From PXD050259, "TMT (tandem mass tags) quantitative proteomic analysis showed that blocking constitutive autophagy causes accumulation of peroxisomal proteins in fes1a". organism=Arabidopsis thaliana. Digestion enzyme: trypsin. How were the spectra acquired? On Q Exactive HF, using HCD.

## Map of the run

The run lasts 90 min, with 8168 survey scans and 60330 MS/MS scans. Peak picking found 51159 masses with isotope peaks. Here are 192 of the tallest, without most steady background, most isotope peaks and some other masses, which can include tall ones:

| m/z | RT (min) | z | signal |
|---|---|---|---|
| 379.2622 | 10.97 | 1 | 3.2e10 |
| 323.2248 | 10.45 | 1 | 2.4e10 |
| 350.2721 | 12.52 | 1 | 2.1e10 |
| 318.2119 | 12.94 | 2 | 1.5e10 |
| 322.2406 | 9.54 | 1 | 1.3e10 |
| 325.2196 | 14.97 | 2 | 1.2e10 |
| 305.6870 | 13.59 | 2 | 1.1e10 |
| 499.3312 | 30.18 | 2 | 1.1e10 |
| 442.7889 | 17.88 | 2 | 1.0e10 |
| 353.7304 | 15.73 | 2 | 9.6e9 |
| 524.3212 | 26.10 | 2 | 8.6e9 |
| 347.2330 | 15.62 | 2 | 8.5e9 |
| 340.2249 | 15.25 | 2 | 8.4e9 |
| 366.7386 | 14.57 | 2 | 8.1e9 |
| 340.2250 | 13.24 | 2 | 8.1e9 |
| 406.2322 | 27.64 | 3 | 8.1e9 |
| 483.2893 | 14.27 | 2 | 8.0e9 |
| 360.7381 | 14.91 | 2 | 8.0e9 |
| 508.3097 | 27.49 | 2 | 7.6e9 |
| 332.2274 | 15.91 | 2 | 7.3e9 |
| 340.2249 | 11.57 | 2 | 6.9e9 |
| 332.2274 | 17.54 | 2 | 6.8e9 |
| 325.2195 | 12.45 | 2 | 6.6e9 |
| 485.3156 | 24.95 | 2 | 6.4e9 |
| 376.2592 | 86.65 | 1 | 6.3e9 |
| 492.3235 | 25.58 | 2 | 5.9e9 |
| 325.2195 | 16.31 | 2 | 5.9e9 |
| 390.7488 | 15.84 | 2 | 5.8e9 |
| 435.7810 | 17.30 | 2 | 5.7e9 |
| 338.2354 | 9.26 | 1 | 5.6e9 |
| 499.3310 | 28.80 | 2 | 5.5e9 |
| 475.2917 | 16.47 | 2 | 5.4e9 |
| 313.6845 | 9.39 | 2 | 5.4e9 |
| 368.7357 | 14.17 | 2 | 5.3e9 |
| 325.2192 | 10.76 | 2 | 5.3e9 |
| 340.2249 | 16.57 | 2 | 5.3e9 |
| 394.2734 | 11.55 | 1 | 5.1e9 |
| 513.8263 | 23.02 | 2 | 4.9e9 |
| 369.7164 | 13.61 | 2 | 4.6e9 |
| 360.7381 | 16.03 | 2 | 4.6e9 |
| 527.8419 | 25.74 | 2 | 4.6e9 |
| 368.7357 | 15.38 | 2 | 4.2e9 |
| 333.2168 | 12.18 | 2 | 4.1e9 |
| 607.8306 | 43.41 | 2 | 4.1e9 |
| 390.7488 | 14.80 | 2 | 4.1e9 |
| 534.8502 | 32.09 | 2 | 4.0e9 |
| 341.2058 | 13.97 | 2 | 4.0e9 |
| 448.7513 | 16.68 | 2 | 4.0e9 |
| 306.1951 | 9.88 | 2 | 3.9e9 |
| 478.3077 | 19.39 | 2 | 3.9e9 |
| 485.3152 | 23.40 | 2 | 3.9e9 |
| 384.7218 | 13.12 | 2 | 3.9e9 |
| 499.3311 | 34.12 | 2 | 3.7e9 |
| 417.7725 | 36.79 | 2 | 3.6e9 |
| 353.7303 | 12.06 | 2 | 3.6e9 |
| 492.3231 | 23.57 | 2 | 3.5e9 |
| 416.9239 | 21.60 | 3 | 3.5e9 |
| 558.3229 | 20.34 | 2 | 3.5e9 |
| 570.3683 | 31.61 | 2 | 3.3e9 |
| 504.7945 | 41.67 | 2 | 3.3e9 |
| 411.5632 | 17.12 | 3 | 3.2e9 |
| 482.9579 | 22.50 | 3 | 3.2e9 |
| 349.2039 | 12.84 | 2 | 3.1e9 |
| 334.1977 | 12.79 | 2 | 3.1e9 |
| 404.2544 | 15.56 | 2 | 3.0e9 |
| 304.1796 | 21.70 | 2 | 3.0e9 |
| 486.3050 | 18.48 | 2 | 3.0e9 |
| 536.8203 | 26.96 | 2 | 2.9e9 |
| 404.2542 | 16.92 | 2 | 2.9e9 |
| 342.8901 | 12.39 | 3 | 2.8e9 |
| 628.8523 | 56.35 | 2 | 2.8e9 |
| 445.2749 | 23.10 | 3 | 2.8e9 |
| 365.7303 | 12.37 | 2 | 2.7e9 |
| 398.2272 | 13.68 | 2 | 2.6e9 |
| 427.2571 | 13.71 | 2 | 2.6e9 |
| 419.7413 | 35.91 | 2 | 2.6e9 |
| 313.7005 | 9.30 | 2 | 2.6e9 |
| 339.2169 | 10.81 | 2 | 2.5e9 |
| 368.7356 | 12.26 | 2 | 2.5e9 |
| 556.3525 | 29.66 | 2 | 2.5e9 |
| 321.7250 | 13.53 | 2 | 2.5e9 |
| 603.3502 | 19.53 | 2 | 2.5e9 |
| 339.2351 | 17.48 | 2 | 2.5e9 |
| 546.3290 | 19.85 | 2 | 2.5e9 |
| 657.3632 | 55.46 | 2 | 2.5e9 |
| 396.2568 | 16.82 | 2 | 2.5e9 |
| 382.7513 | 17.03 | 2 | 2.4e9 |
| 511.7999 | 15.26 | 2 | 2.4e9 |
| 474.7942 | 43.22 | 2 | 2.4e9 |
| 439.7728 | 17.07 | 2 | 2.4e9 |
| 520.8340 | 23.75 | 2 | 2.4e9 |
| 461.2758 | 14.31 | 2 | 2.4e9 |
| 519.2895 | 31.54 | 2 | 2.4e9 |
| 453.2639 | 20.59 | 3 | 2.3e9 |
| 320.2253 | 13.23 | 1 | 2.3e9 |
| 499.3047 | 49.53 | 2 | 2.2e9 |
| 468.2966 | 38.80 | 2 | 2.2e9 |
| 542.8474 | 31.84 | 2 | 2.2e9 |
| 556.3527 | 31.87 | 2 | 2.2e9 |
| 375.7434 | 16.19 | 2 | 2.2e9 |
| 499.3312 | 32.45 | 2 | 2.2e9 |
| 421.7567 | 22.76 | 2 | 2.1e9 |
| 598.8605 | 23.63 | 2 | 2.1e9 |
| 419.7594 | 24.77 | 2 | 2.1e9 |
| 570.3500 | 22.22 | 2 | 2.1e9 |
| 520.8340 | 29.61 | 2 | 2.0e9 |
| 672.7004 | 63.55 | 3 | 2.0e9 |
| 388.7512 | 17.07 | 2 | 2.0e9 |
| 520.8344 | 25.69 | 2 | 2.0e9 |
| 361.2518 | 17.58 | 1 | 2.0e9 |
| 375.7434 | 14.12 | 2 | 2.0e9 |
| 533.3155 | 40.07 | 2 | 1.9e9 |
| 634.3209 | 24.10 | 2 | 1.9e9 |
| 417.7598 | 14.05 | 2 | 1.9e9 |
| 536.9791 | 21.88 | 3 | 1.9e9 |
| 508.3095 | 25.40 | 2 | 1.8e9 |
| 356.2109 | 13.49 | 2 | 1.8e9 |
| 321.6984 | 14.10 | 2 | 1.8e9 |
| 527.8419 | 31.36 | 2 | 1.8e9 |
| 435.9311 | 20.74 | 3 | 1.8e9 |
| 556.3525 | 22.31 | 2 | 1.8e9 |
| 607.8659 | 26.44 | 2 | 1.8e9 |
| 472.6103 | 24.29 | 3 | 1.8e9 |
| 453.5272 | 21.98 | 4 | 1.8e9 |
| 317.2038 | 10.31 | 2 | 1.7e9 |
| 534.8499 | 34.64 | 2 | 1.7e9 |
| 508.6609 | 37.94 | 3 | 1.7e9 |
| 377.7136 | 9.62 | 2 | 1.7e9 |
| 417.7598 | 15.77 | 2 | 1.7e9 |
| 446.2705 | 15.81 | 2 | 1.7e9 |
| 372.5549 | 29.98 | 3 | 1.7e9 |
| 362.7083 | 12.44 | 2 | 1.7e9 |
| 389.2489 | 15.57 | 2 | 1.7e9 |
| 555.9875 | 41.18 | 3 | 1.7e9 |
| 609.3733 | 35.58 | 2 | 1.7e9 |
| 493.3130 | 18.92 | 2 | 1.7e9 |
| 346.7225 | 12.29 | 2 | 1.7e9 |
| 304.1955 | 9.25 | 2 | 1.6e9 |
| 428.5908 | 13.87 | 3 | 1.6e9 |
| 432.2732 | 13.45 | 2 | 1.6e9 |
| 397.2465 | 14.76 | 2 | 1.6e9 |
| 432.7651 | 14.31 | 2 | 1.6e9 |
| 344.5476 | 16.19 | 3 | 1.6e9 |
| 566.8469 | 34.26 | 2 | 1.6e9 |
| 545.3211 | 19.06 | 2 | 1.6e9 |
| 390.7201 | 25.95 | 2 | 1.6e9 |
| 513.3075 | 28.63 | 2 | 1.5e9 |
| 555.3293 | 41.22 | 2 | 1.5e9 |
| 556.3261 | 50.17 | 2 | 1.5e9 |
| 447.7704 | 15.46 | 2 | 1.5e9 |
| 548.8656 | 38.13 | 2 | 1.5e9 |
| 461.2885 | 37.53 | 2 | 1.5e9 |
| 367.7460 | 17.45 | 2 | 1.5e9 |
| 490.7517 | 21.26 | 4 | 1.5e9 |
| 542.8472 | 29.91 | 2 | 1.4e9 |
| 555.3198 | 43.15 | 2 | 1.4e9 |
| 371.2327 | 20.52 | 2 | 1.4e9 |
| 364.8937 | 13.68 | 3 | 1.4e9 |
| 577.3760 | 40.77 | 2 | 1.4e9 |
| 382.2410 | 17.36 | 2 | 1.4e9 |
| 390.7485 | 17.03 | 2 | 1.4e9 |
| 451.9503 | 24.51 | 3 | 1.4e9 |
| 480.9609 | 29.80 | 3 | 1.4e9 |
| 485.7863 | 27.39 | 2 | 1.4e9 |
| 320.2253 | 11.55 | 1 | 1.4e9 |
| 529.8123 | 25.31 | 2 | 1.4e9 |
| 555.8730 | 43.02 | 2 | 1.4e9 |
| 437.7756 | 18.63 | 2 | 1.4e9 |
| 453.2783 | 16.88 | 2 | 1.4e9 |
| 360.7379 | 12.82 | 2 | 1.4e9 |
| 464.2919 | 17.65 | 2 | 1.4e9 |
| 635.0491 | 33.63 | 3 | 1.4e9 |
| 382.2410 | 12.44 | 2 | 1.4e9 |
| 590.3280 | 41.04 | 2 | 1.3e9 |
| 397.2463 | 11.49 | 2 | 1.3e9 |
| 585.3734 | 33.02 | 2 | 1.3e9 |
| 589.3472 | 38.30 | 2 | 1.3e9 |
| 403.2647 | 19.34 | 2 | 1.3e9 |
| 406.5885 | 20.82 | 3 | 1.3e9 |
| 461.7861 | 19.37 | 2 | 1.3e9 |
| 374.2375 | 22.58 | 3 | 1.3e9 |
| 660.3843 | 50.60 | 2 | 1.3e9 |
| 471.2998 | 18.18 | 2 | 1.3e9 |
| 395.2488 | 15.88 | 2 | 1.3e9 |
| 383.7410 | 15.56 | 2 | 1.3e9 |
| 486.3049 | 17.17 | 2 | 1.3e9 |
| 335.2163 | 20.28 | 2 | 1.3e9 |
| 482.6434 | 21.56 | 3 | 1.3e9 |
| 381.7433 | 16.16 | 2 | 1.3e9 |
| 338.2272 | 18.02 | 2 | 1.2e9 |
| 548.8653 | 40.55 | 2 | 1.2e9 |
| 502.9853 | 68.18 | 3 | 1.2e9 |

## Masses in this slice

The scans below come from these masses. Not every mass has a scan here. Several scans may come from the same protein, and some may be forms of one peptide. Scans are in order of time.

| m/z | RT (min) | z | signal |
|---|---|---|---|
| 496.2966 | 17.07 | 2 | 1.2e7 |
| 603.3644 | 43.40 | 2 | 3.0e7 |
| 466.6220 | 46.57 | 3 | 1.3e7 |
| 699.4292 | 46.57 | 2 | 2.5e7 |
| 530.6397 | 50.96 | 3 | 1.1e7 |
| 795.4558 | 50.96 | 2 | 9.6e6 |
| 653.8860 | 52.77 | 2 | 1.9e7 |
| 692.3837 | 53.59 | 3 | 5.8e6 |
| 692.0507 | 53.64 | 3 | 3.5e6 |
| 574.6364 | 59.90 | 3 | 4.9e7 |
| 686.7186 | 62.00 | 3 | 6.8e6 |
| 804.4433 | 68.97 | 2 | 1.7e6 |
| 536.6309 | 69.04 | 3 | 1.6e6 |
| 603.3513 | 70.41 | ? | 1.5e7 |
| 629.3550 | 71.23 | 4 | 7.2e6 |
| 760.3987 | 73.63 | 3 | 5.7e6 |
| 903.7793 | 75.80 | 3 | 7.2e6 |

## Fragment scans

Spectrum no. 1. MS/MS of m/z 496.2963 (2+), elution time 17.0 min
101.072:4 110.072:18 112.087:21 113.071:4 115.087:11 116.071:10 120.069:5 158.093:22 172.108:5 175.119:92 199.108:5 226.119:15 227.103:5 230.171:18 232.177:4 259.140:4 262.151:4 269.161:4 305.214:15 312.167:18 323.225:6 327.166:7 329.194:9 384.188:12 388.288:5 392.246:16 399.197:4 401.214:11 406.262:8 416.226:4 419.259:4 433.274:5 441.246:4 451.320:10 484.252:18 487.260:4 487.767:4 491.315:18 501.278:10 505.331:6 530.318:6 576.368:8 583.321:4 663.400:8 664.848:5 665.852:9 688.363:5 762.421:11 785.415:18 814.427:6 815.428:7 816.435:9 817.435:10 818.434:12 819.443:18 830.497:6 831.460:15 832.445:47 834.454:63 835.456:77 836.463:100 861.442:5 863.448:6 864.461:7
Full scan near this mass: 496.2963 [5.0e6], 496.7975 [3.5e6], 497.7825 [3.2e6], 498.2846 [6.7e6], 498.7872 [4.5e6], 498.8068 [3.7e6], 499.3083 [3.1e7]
Fragment ions: {"y1": 175.119, "y3": 329.194, "y4": 416.226, "y5": 487.260, "b1": 392.246, "b2": 505.331, "b3": 576.368, "b4": 663.400, "y1-NH3": 158.093, "y3-NH3": 312.167, "y4-NH3": 399.197, "y6-NH3": 583.321, "imm R-NH3": 112.087, "cleaved tag": 305.214}
Call: [TMTpro]-SIASPGR [firm, 99%]
Protein: Fructose-bisphosphate aldolase 3, chloroplastic (FBA3, Q9ZU52)

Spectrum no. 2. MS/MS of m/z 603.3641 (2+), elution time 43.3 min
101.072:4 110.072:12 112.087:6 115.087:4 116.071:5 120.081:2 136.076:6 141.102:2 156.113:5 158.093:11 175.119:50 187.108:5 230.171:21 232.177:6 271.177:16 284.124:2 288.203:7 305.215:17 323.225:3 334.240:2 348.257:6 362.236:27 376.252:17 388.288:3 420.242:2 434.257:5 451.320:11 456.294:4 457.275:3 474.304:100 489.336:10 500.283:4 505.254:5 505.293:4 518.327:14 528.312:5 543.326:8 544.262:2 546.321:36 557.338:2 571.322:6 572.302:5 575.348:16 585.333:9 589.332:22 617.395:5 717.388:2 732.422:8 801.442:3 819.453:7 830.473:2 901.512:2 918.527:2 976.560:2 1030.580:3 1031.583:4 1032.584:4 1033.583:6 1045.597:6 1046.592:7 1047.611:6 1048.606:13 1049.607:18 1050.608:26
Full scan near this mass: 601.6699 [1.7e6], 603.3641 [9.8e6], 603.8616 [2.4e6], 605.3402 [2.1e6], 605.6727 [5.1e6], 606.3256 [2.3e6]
Fragment ions: {"y1": 175.119, "y2": 288.203, "y4": 474.304, "y5": 589.332, "y6": 717.388, "y7": 830.473, "b1": 376.252, "b2": 489.336, "b3": 617.395, "b4": 732.422, "b5": 819.453, "b6": 918.527, "y1-NH3": 158.093, "y2-NH3": 271.177, "y4-H2O": 456.294, "y4-NH3": 457.275, "y5-H2O": 571.322, "y5-NH3": 572.302, "b5-H2O": 801.442, "a1": 348.257, "int(SV)": 187.108, "imm Q": 101.072, "imm R-NH3": 112.087, "cleaved tag": 305.215}
Call: [TMTpro]-ALQN[Deamidated]SVLR [firm, 99%]
Protein: Fructose-bisphosphate aldolase 3, chloroplastic (FBA3, Q9ZU52)

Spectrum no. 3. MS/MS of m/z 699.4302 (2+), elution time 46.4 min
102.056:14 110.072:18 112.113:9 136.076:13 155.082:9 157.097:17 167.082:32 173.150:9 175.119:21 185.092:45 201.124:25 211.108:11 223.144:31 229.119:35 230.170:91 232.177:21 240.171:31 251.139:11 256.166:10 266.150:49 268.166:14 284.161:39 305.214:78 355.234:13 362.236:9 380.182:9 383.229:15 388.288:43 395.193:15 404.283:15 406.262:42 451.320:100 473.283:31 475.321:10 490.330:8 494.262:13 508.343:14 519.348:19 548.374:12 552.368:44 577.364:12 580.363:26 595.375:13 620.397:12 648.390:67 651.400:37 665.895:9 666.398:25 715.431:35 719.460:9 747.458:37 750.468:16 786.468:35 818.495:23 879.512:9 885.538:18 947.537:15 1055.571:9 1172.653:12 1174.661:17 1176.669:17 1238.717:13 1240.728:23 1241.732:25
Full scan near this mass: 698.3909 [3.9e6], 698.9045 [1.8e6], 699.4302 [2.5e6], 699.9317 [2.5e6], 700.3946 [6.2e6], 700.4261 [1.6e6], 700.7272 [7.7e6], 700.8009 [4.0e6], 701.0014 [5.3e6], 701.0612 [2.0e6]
Fragment ions: {"y1": 451.320, "y2": 580.363, "y3": 651.400, "y4": 750.468, "y5": 879.512, "b1": 406.262, "b2": 519.348, "b3": 648.390, "b4": 747.458, "b5": 818.495, "b6": 947.537, "a3": 620.397, "a4": 719.460, "imm E": 102.056, "cleaved tag": 305.214}
Call: [TMTpro]-TLEVAEK[TMTpro] [firm, 99%]
Protein: Fructose-bisphosphate aldolase 3, chloroplastic (FBA3, Q9ZU52)

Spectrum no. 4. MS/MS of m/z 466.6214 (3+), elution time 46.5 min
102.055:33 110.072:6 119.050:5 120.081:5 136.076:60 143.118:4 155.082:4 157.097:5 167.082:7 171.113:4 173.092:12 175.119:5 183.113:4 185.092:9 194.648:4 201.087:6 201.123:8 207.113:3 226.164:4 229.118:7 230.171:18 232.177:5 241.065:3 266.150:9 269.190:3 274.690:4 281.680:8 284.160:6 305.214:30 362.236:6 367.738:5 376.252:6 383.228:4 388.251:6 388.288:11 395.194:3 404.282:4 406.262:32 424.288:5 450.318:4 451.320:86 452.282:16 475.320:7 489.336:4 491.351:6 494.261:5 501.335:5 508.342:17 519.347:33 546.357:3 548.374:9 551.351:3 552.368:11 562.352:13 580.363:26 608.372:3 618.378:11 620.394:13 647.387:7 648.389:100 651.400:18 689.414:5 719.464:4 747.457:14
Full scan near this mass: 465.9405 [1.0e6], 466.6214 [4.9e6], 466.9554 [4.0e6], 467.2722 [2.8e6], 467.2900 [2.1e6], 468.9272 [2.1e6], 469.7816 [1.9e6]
Same neutral mass as scan 3, in a different charge state and at about the same time. Recurring here: that scan's b1, b2, b3, b4, y1, y2 and y3.
Fragment ions: {"y1": 451.320, "y1++": 226.164, "y2": 580.363, "y3": 651.400, "b1": 406.262, "b2": 519.347, "b3": 648.389, "b4": 747.457, "y2-H2O": 562.352, "y2-H2O++": 281.680, "b2-H2O": 501.335, "a2": 491.351, "a3": 620.394, "a4": 719.464, "int(VA-CO)": 143.118, "int(VA)": 171.113, "int(AE-CO)": 173.092, "int(AE)": 201.087, "int(EV-CO)": 201.123, "int(EV)": 229.118, "imm E": 102.055, "cleaved tag": 305.214}
Call: [TMTpro]-TLEVAEK[TMTpro] [firm, 98%]
Protein: Fructose-bisphosphate aldolase 3, chloroplastic (FBA3, Q9ZU52)

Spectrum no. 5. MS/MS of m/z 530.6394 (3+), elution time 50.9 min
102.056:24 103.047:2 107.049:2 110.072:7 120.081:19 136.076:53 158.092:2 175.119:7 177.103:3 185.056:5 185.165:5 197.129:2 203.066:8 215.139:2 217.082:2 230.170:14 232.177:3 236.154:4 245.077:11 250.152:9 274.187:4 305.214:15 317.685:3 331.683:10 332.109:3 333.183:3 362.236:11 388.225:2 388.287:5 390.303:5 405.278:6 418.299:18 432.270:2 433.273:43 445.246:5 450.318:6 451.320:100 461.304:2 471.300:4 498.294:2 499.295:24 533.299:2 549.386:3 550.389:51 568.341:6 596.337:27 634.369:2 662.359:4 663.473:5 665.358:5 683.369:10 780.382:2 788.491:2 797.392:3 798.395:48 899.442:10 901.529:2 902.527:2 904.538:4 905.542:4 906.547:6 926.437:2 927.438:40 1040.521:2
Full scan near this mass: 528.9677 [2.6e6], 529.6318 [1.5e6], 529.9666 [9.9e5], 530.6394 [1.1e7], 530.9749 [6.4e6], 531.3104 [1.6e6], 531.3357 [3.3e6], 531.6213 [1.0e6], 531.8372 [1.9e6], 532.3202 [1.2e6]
Fragment ions: {"y1": 451.320, "y2": 550.389, "y3": 663.473, "b1": 362.236, "b2": 433.273, "b3": 596.337, "b4": 683.369, "b5": 798.395, "b6": 927.438, "b7": 1040.521, "b4-H2O": 665.358, "b5-H2O": 780.382, "a2": 405.278, "a3": 568.341, "a6": 899.442, "int(SD-H2O)": 185.056, "int(SD)": 203.066, "int(DE-CO)": 217.082, "int(DE)": 245.077, "int(SDE)": 332.109, "imm E": 102.056, "imm Y": 136.076, "cleaved tag": 305.214}
Call: [TMTpro]-GAYSDELVK[TMTpro] [firm, 99%]
Protein: Fructose-bisphosphate aldolase 3, chloroplastic (FBA3, Q9ZU52)

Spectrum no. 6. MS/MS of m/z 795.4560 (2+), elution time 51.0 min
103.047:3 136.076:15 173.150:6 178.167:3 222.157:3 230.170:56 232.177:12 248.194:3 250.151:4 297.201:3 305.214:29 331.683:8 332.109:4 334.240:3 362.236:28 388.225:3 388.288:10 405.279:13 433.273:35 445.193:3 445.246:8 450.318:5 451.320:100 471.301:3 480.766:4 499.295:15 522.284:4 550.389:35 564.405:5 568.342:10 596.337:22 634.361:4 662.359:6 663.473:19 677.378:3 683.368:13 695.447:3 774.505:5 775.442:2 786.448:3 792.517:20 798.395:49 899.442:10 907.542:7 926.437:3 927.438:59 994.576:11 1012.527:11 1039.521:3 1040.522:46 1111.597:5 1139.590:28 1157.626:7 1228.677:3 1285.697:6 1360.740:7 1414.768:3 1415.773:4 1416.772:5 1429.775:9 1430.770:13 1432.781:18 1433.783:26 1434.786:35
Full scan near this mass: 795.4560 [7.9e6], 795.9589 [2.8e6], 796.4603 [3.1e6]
The same neutral mass as scan 5, in a different charge state and at about the same time. The peaks in common include that scan's b3, b4, b5, b6, b7, y1, y2 and y3.
Fragment ions: {"y1": 451.320, "y2": 550.389, "y3": 663.473, "y4": 792.517, "y5": 907.542, "y6": 994.576, "y8": 1228.677, "b1": 362.236, "b2": 433.273, "b3": 596.337, "b4": 683.368, "b5": 798.395, "b6": 927.438, "b7": 1040.522, "b8": 1139.590, "y4-H2O": 774.505, "a1": 334.240, "a2": 405.279, "a3": 568.342, "a6": 899.442, "a7": 1012.527, "a8": 1111.597, "parent-H2O++": 786.448, "int(SDE)": 332.109, "int(SDEL)": 445.193, "imm Y": 136.076, "cleaved tag": 305.214}
Call: [TMTpro]-GAYSDELVK[TMTpro] [firm, 99%]
Protein: Fructose-bisphosphate aldolase 3, chloroplastic (FBA3, Q9ZU52)

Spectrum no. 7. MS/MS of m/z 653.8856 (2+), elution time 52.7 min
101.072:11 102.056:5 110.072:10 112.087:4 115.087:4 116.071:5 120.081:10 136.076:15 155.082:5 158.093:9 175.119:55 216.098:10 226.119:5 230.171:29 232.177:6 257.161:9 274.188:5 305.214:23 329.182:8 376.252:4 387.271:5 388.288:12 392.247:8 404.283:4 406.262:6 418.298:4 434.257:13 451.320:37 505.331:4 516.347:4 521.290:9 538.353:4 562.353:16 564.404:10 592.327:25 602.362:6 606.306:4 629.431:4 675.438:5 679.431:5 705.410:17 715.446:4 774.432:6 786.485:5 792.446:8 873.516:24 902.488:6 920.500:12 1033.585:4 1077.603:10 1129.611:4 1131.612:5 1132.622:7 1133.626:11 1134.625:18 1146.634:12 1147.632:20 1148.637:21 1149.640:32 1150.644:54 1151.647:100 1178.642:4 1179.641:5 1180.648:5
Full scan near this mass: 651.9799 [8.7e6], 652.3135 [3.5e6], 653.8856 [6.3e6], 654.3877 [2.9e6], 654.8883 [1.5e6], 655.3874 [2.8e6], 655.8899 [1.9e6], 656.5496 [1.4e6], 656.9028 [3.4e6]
Fragment ions: {"y1": 175.119, "y2": 274.188, "y3": 387.271, "y5": 602.362, "y6": 715.446, "y7": 786.485, "y8": 873.516, "b1": 434.257, "b2": 521.290, "b3": 592.327, "b4": 705.410, "b5": 792.446, "b6": 920.500, "b7": 1033.585, "y1-NH3": 158.093, "y2-NH3": 257.161, "b5-H2O": 774.432, "b6-H2O": 902.488, "a1": 406.262, "int(ISQ)": 329.182, "imm Q": 101.072, "imm E": 102.056, "imm R-NH3": 112.087, "cleaved tag": 305.214}
Call: [TMTpro]-ESAISQIVR [firm, 99%]
Protein: Protein DUF642 L-GALACTONO-1,4-LACTONE-RESPONSIVE GENE 1 (DGR1, Q9SSB7)

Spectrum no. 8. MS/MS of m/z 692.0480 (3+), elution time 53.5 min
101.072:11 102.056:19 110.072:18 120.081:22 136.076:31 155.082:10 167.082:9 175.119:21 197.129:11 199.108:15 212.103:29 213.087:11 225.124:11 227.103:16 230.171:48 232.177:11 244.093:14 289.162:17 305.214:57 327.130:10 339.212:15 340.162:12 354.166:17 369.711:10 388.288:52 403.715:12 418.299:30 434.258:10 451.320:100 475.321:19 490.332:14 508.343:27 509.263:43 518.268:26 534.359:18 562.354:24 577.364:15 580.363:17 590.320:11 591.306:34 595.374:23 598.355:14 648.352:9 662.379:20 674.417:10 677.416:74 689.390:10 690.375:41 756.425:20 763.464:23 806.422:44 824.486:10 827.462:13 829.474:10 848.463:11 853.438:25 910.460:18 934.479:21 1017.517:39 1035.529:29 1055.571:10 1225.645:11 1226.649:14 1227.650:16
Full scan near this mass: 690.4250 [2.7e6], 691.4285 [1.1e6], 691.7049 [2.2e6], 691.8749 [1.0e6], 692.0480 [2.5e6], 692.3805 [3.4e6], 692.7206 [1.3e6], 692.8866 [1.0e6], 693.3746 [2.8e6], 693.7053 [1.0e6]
Fragment ions: {"y1": 451.320, "y2": 598.355, "y4": 756.425, "y5": 827.462, "b1": 418.299, "b2": 475.321, "b3": 562.354, "b5": 806.422, "b6": 934.479, "b7": 1035.529, "y4-H2O++": 369.711, "y5-CH4SO": 763.464, "b7-H2O": 1017.517, "a3": 534.359, "imm Q": 101.072, "imm E": 102.056, "cleaved tag": 305.214}
Call: [TMTpro]-LGSEDQTIVAGTM[Oxidation]K[TMTpro] [firm, 99%]
Protein: hypothetical protein (AT9943_LOCUS17247, A0A7G2F2D5)

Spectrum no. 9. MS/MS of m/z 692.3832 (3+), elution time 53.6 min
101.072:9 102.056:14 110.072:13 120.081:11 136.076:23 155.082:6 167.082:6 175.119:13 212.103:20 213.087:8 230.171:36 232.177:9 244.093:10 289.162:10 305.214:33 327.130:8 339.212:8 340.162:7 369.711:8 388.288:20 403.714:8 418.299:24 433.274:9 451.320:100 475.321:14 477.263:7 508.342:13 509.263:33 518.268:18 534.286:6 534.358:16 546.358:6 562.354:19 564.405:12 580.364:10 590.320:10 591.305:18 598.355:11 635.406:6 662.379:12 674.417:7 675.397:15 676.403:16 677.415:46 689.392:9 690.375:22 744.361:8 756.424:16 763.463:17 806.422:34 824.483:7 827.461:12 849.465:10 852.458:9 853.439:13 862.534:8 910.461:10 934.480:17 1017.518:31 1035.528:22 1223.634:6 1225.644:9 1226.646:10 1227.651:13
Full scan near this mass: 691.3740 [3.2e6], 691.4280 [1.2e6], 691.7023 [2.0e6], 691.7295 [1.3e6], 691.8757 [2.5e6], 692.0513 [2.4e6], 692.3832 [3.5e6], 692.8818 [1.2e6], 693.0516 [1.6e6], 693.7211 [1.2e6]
Fragment ions: {"y1": 451.320, "y2": 598.355, "y4": 756.424, "y5": 827.461, "b1": 418.299, "b2": 475.321, "b3": 562.354, "b5": 806.422, "b6": 934.480, "b7": 1035.528, "y3-CH4SO": 635.406, "y4-H2O++": 369.711, "y5-CH4SO": 763.463, "y6-CH4SO": 862.534, "b7-H2O": 1017.518, "a3": 534.358, "imm Q": 101.072, "imm E": 102.056, "cleaved tag": 305.214}
Call: [TMTpro]-LGSEDQTIVAGTM[Oxidation]K[TMTpro] picked at isotope +1 [firm, 99%]
Protein: hypothetical protein (AT9943_LOCUS17247, A0A7G2F2D5)

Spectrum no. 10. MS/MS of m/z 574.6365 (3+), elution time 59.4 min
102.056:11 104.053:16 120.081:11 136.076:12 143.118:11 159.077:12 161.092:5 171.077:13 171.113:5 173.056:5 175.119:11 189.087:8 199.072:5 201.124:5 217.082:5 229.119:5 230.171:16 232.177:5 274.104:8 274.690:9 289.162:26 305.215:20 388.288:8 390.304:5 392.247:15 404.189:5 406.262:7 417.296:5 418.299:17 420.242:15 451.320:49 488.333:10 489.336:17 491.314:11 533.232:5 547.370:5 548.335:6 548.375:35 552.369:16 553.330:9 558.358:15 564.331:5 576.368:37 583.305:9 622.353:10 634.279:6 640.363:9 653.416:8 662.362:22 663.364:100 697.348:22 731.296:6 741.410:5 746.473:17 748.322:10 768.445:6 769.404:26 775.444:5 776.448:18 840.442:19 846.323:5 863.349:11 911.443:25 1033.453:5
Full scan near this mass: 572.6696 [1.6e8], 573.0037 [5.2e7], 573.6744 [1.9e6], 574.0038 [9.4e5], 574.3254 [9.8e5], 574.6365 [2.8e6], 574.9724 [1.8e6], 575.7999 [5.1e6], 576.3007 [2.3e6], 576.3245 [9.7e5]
Fragment ions: {"y1": 175.119, "y2": 289.162, "y3": 404.189, "y4": 533.232, "y5": 634.279, "y6": 748.322, "y7": 863.349, "y9": 1033.453, "b1": 418.299, "b2": 489.336, "b3": 576.368, "b5": 746.473, "y6-NH3": 731.296, "y7-NH3": 846.323, "b3-H2O": 558.358, "a1": 390.304, "a3": 548.375, "imm E": 102.056, "cleaved tag": 305.215}
Call: [TMTpro]-LASIGLDNTEDNR [firm, 99%]
Protein: Fructose-bisphosphate aldolase 3, chloroplastic (FBA3, Q9ZU52)
Further peaks fit a co-eluting peptide: [TMTpro]-TFSEALDTTK[TMTpro] (3+), giving y1 451.320, y2 552.369, b2 553.330, b3 640.363, y3 653.416, y4 768.445, b4 769.404, b5 840.442

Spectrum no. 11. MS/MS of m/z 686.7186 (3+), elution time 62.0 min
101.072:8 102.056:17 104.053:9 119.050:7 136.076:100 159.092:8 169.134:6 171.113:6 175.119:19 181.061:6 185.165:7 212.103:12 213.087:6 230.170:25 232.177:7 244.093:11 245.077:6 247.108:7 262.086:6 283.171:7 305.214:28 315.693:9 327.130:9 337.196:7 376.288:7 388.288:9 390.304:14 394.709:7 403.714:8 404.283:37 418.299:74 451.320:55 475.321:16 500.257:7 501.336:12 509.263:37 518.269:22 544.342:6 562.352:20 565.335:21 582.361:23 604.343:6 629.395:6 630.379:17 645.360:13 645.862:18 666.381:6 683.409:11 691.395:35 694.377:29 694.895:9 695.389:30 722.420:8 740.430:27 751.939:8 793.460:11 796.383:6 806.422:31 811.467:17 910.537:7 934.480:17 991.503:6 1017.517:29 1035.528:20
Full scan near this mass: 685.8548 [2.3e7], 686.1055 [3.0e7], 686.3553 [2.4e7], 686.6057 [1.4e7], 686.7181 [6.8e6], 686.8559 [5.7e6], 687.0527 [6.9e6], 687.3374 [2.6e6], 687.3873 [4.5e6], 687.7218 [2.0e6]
Relative to scan 8, this peptide measures about 15.99 Da lighter. Recurring here: that scan's b1, b2, b3, b5, b6, b7 and y1. Shifted by that mass: scan 8's y2 to 582.361, y4 to 740.430, y5 to 811.467.
Fragment ions: {"y1": 451.320, "y2": 582.361, "y3": 683.409, "y4": 740.430, "y5": 811.467, "y6": 910.537, "b1": 418.299, "b2": 475.321, "b3": 562.352, "b4": 691.395, "b5": 806.422, "b6": 934.480, "b7": 1035.528, "y2-NH3": 565.335, "y2-NH3++": 283.171, "y3-NH3": 666.381, "y4-H2O": 722.420, "y5-H2O": 793.460, "b3-H2O": 544.342, "b7-H2O": 1017.517, "a1": 390.304, "int(VA)": 171.113, "int(DQ)": 244.093, "int(ED)": 245.077, "imm Q": 101.072, "imm E": 102.056, "imm M": 104.053, "cleaved tag": 305.214}
Call: [TMTpro]-LGSEDQTIVAGTMK[TMTpro] [firm, 99%]
Protein: hypothetical protein (AT9943_LOCUS17247, A0A7G2F2D5)

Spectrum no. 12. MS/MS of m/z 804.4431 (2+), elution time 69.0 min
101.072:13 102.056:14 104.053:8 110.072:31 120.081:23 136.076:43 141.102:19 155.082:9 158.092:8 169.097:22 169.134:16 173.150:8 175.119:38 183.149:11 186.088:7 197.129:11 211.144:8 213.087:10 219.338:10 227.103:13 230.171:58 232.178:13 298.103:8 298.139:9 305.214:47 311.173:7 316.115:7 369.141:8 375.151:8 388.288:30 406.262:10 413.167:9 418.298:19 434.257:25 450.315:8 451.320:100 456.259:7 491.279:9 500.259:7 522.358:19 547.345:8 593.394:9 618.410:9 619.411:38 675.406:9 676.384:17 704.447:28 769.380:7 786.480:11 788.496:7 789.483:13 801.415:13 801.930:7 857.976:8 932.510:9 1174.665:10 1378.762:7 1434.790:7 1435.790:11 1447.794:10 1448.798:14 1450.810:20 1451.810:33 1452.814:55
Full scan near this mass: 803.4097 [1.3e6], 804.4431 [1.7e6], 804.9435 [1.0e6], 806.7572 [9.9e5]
Fragment ions: {"y1": 175.119, "y8": 932.510, "b1": 434.257, "b2": 547.345, "b3": 676.384, "b4": 789.483, "y1-NH3": 158.092, "y4-NH3": 456.259, "y7-H2O": 801.415, "a1": 406.262, "imm Q": 101.072, "imm E": 102.056, "imm M": 104.053, "cleaved tag": 305.214}
Call: [TMTpro]-ELEIMSQNALR [good, 90%]
Protein: hypothetical protein (AT9943_LOCUS17247, A0A7G2F2D5)

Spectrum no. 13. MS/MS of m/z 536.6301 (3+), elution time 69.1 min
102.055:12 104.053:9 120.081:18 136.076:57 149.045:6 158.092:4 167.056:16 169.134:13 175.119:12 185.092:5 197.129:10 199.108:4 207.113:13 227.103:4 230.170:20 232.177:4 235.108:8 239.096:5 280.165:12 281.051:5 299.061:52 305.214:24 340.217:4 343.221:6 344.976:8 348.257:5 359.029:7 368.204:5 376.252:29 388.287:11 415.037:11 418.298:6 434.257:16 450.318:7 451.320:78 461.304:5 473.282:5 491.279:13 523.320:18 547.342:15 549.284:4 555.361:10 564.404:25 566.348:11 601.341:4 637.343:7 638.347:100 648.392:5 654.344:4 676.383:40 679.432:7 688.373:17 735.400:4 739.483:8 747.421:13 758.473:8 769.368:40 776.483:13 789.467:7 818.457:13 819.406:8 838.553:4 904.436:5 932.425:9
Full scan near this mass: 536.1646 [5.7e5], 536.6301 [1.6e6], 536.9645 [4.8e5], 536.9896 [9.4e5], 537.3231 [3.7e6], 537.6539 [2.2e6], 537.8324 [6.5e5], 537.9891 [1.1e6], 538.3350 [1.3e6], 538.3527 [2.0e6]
The same neutral mass as scan 12, at another charge and at about the same time. The peaks in common include scan 12's b1, b2, b3, b4 and y1.
Fragment ions: {"y1": 175.119, "y4": 473.282, "y5": 601.341, "y6": 688.373, "y7": 819.406, "b1": 434.257, "b2": 547.342, "b3": 676.383, "b4": 789.467, "y1-NH3": 158.092, "a3": 648.392, "imm E": 102.055, "imm M": 104.053, "cleaved tag": 305.214}
Call: [TMTpro]-ELEIMSQNALR [firm, 99%]
Protein: hypothetical protein (AT9943_LOCUS17247, A0A7G2F2D5)

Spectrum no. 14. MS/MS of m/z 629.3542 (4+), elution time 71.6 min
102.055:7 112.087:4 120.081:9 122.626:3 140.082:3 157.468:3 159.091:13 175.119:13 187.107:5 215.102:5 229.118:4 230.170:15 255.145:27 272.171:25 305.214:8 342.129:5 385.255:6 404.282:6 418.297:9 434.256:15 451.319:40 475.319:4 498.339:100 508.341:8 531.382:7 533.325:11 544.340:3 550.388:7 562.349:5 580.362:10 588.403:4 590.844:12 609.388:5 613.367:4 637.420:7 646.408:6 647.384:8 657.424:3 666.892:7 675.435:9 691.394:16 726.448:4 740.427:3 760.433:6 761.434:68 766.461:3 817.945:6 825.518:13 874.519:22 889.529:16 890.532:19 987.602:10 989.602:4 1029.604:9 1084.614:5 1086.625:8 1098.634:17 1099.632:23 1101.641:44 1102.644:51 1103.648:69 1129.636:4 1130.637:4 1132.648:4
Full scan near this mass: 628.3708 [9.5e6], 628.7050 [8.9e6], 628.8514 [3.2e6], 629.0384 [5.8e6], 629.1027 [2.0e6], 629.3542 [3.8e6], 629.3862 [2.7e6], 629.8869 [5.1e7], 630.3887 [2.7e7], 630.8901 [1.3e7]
Fragment ions: {"y1": 451.319, "y2": 508.341, "y3": 609.388, "y9++": 666.892, "y10++": 740.427, "b1": 404.282, "b2": 475.319, "b3": 562.349, "b4": 691.394, "b3-H2O": 544.340, "imm E": 102.055, "imm R-NH3": 112.087, "imm F": 120.081, "cleaved tag": 305.214}
Call: [TMTpro]-VASEINDFPVREEITGK[TMTpro] picked at isotope +2 [good, 85%]
Protein: NADPH-dependent aldehyde reductase-like protein, chloroplastic (At3g03980, Q9SQR4)

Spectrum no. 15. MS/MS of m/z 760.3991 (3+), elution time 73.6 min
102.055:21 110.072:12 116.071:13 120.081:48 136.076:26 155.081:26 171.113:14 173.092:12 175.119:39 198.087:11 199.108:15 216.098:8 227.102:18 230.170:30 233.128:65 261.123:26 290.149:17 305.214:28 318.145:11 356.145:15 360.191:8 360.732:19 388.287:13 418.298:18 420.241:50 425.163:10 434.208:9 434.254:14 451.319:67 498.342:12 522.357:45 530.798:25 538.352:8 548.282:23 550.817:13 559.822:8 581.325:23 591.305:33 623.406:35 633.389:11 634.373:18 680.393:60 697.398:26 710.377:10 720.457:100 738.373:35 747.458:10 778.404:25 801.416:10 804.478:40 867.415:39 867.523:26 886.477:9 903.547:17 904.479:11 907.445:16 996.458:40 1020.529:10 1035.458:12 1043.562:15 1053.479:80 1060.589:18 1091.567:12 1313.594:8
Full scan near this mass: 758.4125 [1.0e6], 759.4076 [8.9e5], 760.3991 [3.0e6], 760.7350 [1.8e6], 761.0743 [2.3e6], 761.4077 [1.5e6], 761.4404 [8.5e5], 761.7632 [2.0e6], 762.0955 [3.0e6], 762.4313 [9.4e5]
Fragment ions: {"y1": 451.319, "y2": 522.357, "y3": 623.406, "y4": 720.457, "y4++": 360.732, "y5": 867.523, "b1": 420.241, "b3": 591.305, "b4": 738.373, "b5": 867.415, "b6": 996.458, "b7": 1053.479, "b9": 1313.594, "a4": 710.377, "int(GP)": 155.081, "int(PT-CO)": 171.113, "int(TA)": 173.092, "int(PT)": 199.108, "int(PY-CO)": 233.128, "int(PY)": 261.123, "int(GPY)": 318.145, "int(PYV)": 360.191, "imm E": 102.055, "imm F": 120.081, "imm Y": 136.076, "cleaved tag": 305.214}
Call: [TMTpro]-N[Deamidated]GNFEEGPYVFPTAK[TMTpro] [firm, 98%]
Protein: Protein DUF642 L-GALACTONO-1,4-LACTONE-RESPONSIVE GENE 1 (DGR1, Q9SSB7)

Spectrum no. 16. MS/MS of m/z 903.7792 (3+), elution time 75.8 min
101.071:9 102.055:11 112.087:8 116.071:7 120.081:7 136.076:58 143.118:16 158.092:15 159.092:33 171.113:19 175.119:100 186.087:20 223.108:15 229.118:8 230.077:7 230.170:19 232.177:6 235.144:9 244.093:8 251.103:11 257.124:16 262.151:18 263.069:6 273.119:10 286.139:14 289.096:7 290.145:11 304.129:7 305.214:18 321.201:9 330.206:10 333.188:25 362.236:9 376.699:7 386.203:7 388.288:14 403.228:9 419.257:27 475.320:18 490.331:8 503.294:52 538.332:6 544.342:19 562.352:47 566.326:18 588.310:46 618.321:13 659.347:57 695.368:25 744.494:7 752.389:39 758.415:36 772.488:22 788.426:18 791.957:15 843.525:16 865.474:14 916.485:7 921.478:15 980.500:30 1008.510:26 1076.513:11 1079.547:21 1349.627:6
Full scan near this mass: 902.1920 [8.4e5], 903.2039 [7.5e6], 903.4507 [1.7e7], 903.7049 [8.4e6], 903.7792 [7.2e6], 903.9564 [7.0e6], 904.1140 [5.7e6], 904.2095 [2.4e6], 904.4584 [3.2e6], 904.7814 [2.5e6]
Fragment ions: {"y1": 175.119, "y2": 262.151, "y3": 333.188, "y5": 503.294, "y6": 618.321, "y8": 788.426, "y9": 916.485, "y10": 1076.513, "y12": 1349.627, "b1": 362.236, "b2": 475.320, "b3": 562.352, "b5": 772.488, "b6": 843.525, "y1-NH3": 158.092, "y8-NH3++": 386.203, "b3-H2O": 544.342, "a5": 744.494, "int(GLD)": 286.139, "imm Q": 101.071, "imm E": 102.055, "imm R-NH3": 112.087, "imm W": 159.092, "cleaved tag": 305.214}
Call: [TMTpro]-GLSPLAGSNEESWC[Carbamidomethyl]QGLDGLASR picked at isotope +1 [fair, 70%]; or [TMTpro]-GLSPLAGSN[Deamidated]EESWC[Carbamidomethyl]QGLDGLASR [speculative, 30%]
Protein: Fructose-bisphosphate aldolase 3, chloroplastic (FBA3, Q9ZU52)

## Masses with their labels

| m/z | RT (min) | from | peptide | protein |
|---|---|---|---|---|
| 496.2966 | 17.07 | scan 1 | [TMTpro]-SIASPGR | FBA3 |
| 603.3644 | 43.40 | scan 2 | [TMTpro]-ALQN[Deamidated]SVLR | FBA3 |
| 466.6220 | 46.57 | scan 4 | [TMTpro]-TLEVAEK[TMTpro] | FBA3 |
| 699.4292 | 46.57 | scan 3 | [TMTpro]-TLEVAEK[TMTpro] | FBA3 |
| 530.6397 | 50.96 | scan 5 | [TMTpro]-GAYSDELVK[TMTpro] | FBA3 |
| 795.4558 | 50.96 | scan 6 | [TMTpro]-GAYSDELVK[TMTpro] | FBA3 |
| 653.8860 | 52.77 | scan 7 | [TMTpro]-ESAISQIVR | DGR1 |
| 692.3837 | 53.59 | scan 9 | [TMTpro]-LGSEDQTIVAGTM[Oxidation]K[TMTpro] picked at isotope +1 | hypothetical protein (A0A7G2F2D5) |
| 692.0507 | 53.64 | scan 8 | [TMTpro]-LGSEDQTIVAGTM[Oxidation]K[TMTpro] | hypothetical protein (A0A7G2F2D5) |
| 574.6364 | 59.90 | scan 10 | [TMTpro]-LASIGLDNTEDNR | FBA3 |
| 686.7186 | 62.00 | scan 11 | [TMTpro]-LGSEDQTIVAGTMK[TMTpro] | hypothetical protein (A0A7G2F2D5) |
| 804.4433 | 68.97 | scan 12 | [TMTpro]-ELEIMSQNALR | hypothetical protein (A0A7G2F2D5) |
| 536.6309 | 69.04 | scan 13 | [TMTpro]-ELEIMSQNALR | hypothetical protein (A0A7G2F2D5) |
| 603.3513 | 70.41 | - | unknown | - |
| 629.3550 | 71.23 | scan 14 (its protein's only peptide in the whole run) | [TMTpro]-VASEINDFPVREEITGK[TMTpro] picked at isotope +2 | At3g03980 (rests on one peptide) |
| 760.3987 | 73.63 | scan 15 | [TMTpro]-N[Deamidated]GNFEEGPYVFPTAK[TMTpro] | DGR1 |
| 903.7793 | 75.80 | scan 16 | [TMTpro]-GLSPLAGSNEESWC[Carbamidomethyl]QGLDGLASR picked at isotope +1 (uncertain) | FBA3 |

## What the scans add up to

- Scans 1, 2, 3, 4, 5, 6, 10 and 16: 6 peptides of Fructose-bisphosphate aldolase 3, chloroplastic (FBA3, Q9ZU52). These scans cover residues 42-50, 54-60, 76-88, 143-165, 232-238 and 333-340 of its 391 residues.
- Scans 7 and 15: 2 peptides of Protein DUF642 L-GALACTONO-1,4-LACTONE-RESPONSIVE GENE 1 (DGR1, Q9SSB7). These scans cover residues 199-213 and 264-272 of its 370 residues.
- Scans 8, 9, 11, 12 and 13: 2 peptides of hypothetical protein (AT9943_LOCUS17247, A0A7G2F2D5). These scans cover residues 492-502 and 764-777 of its 814 residues.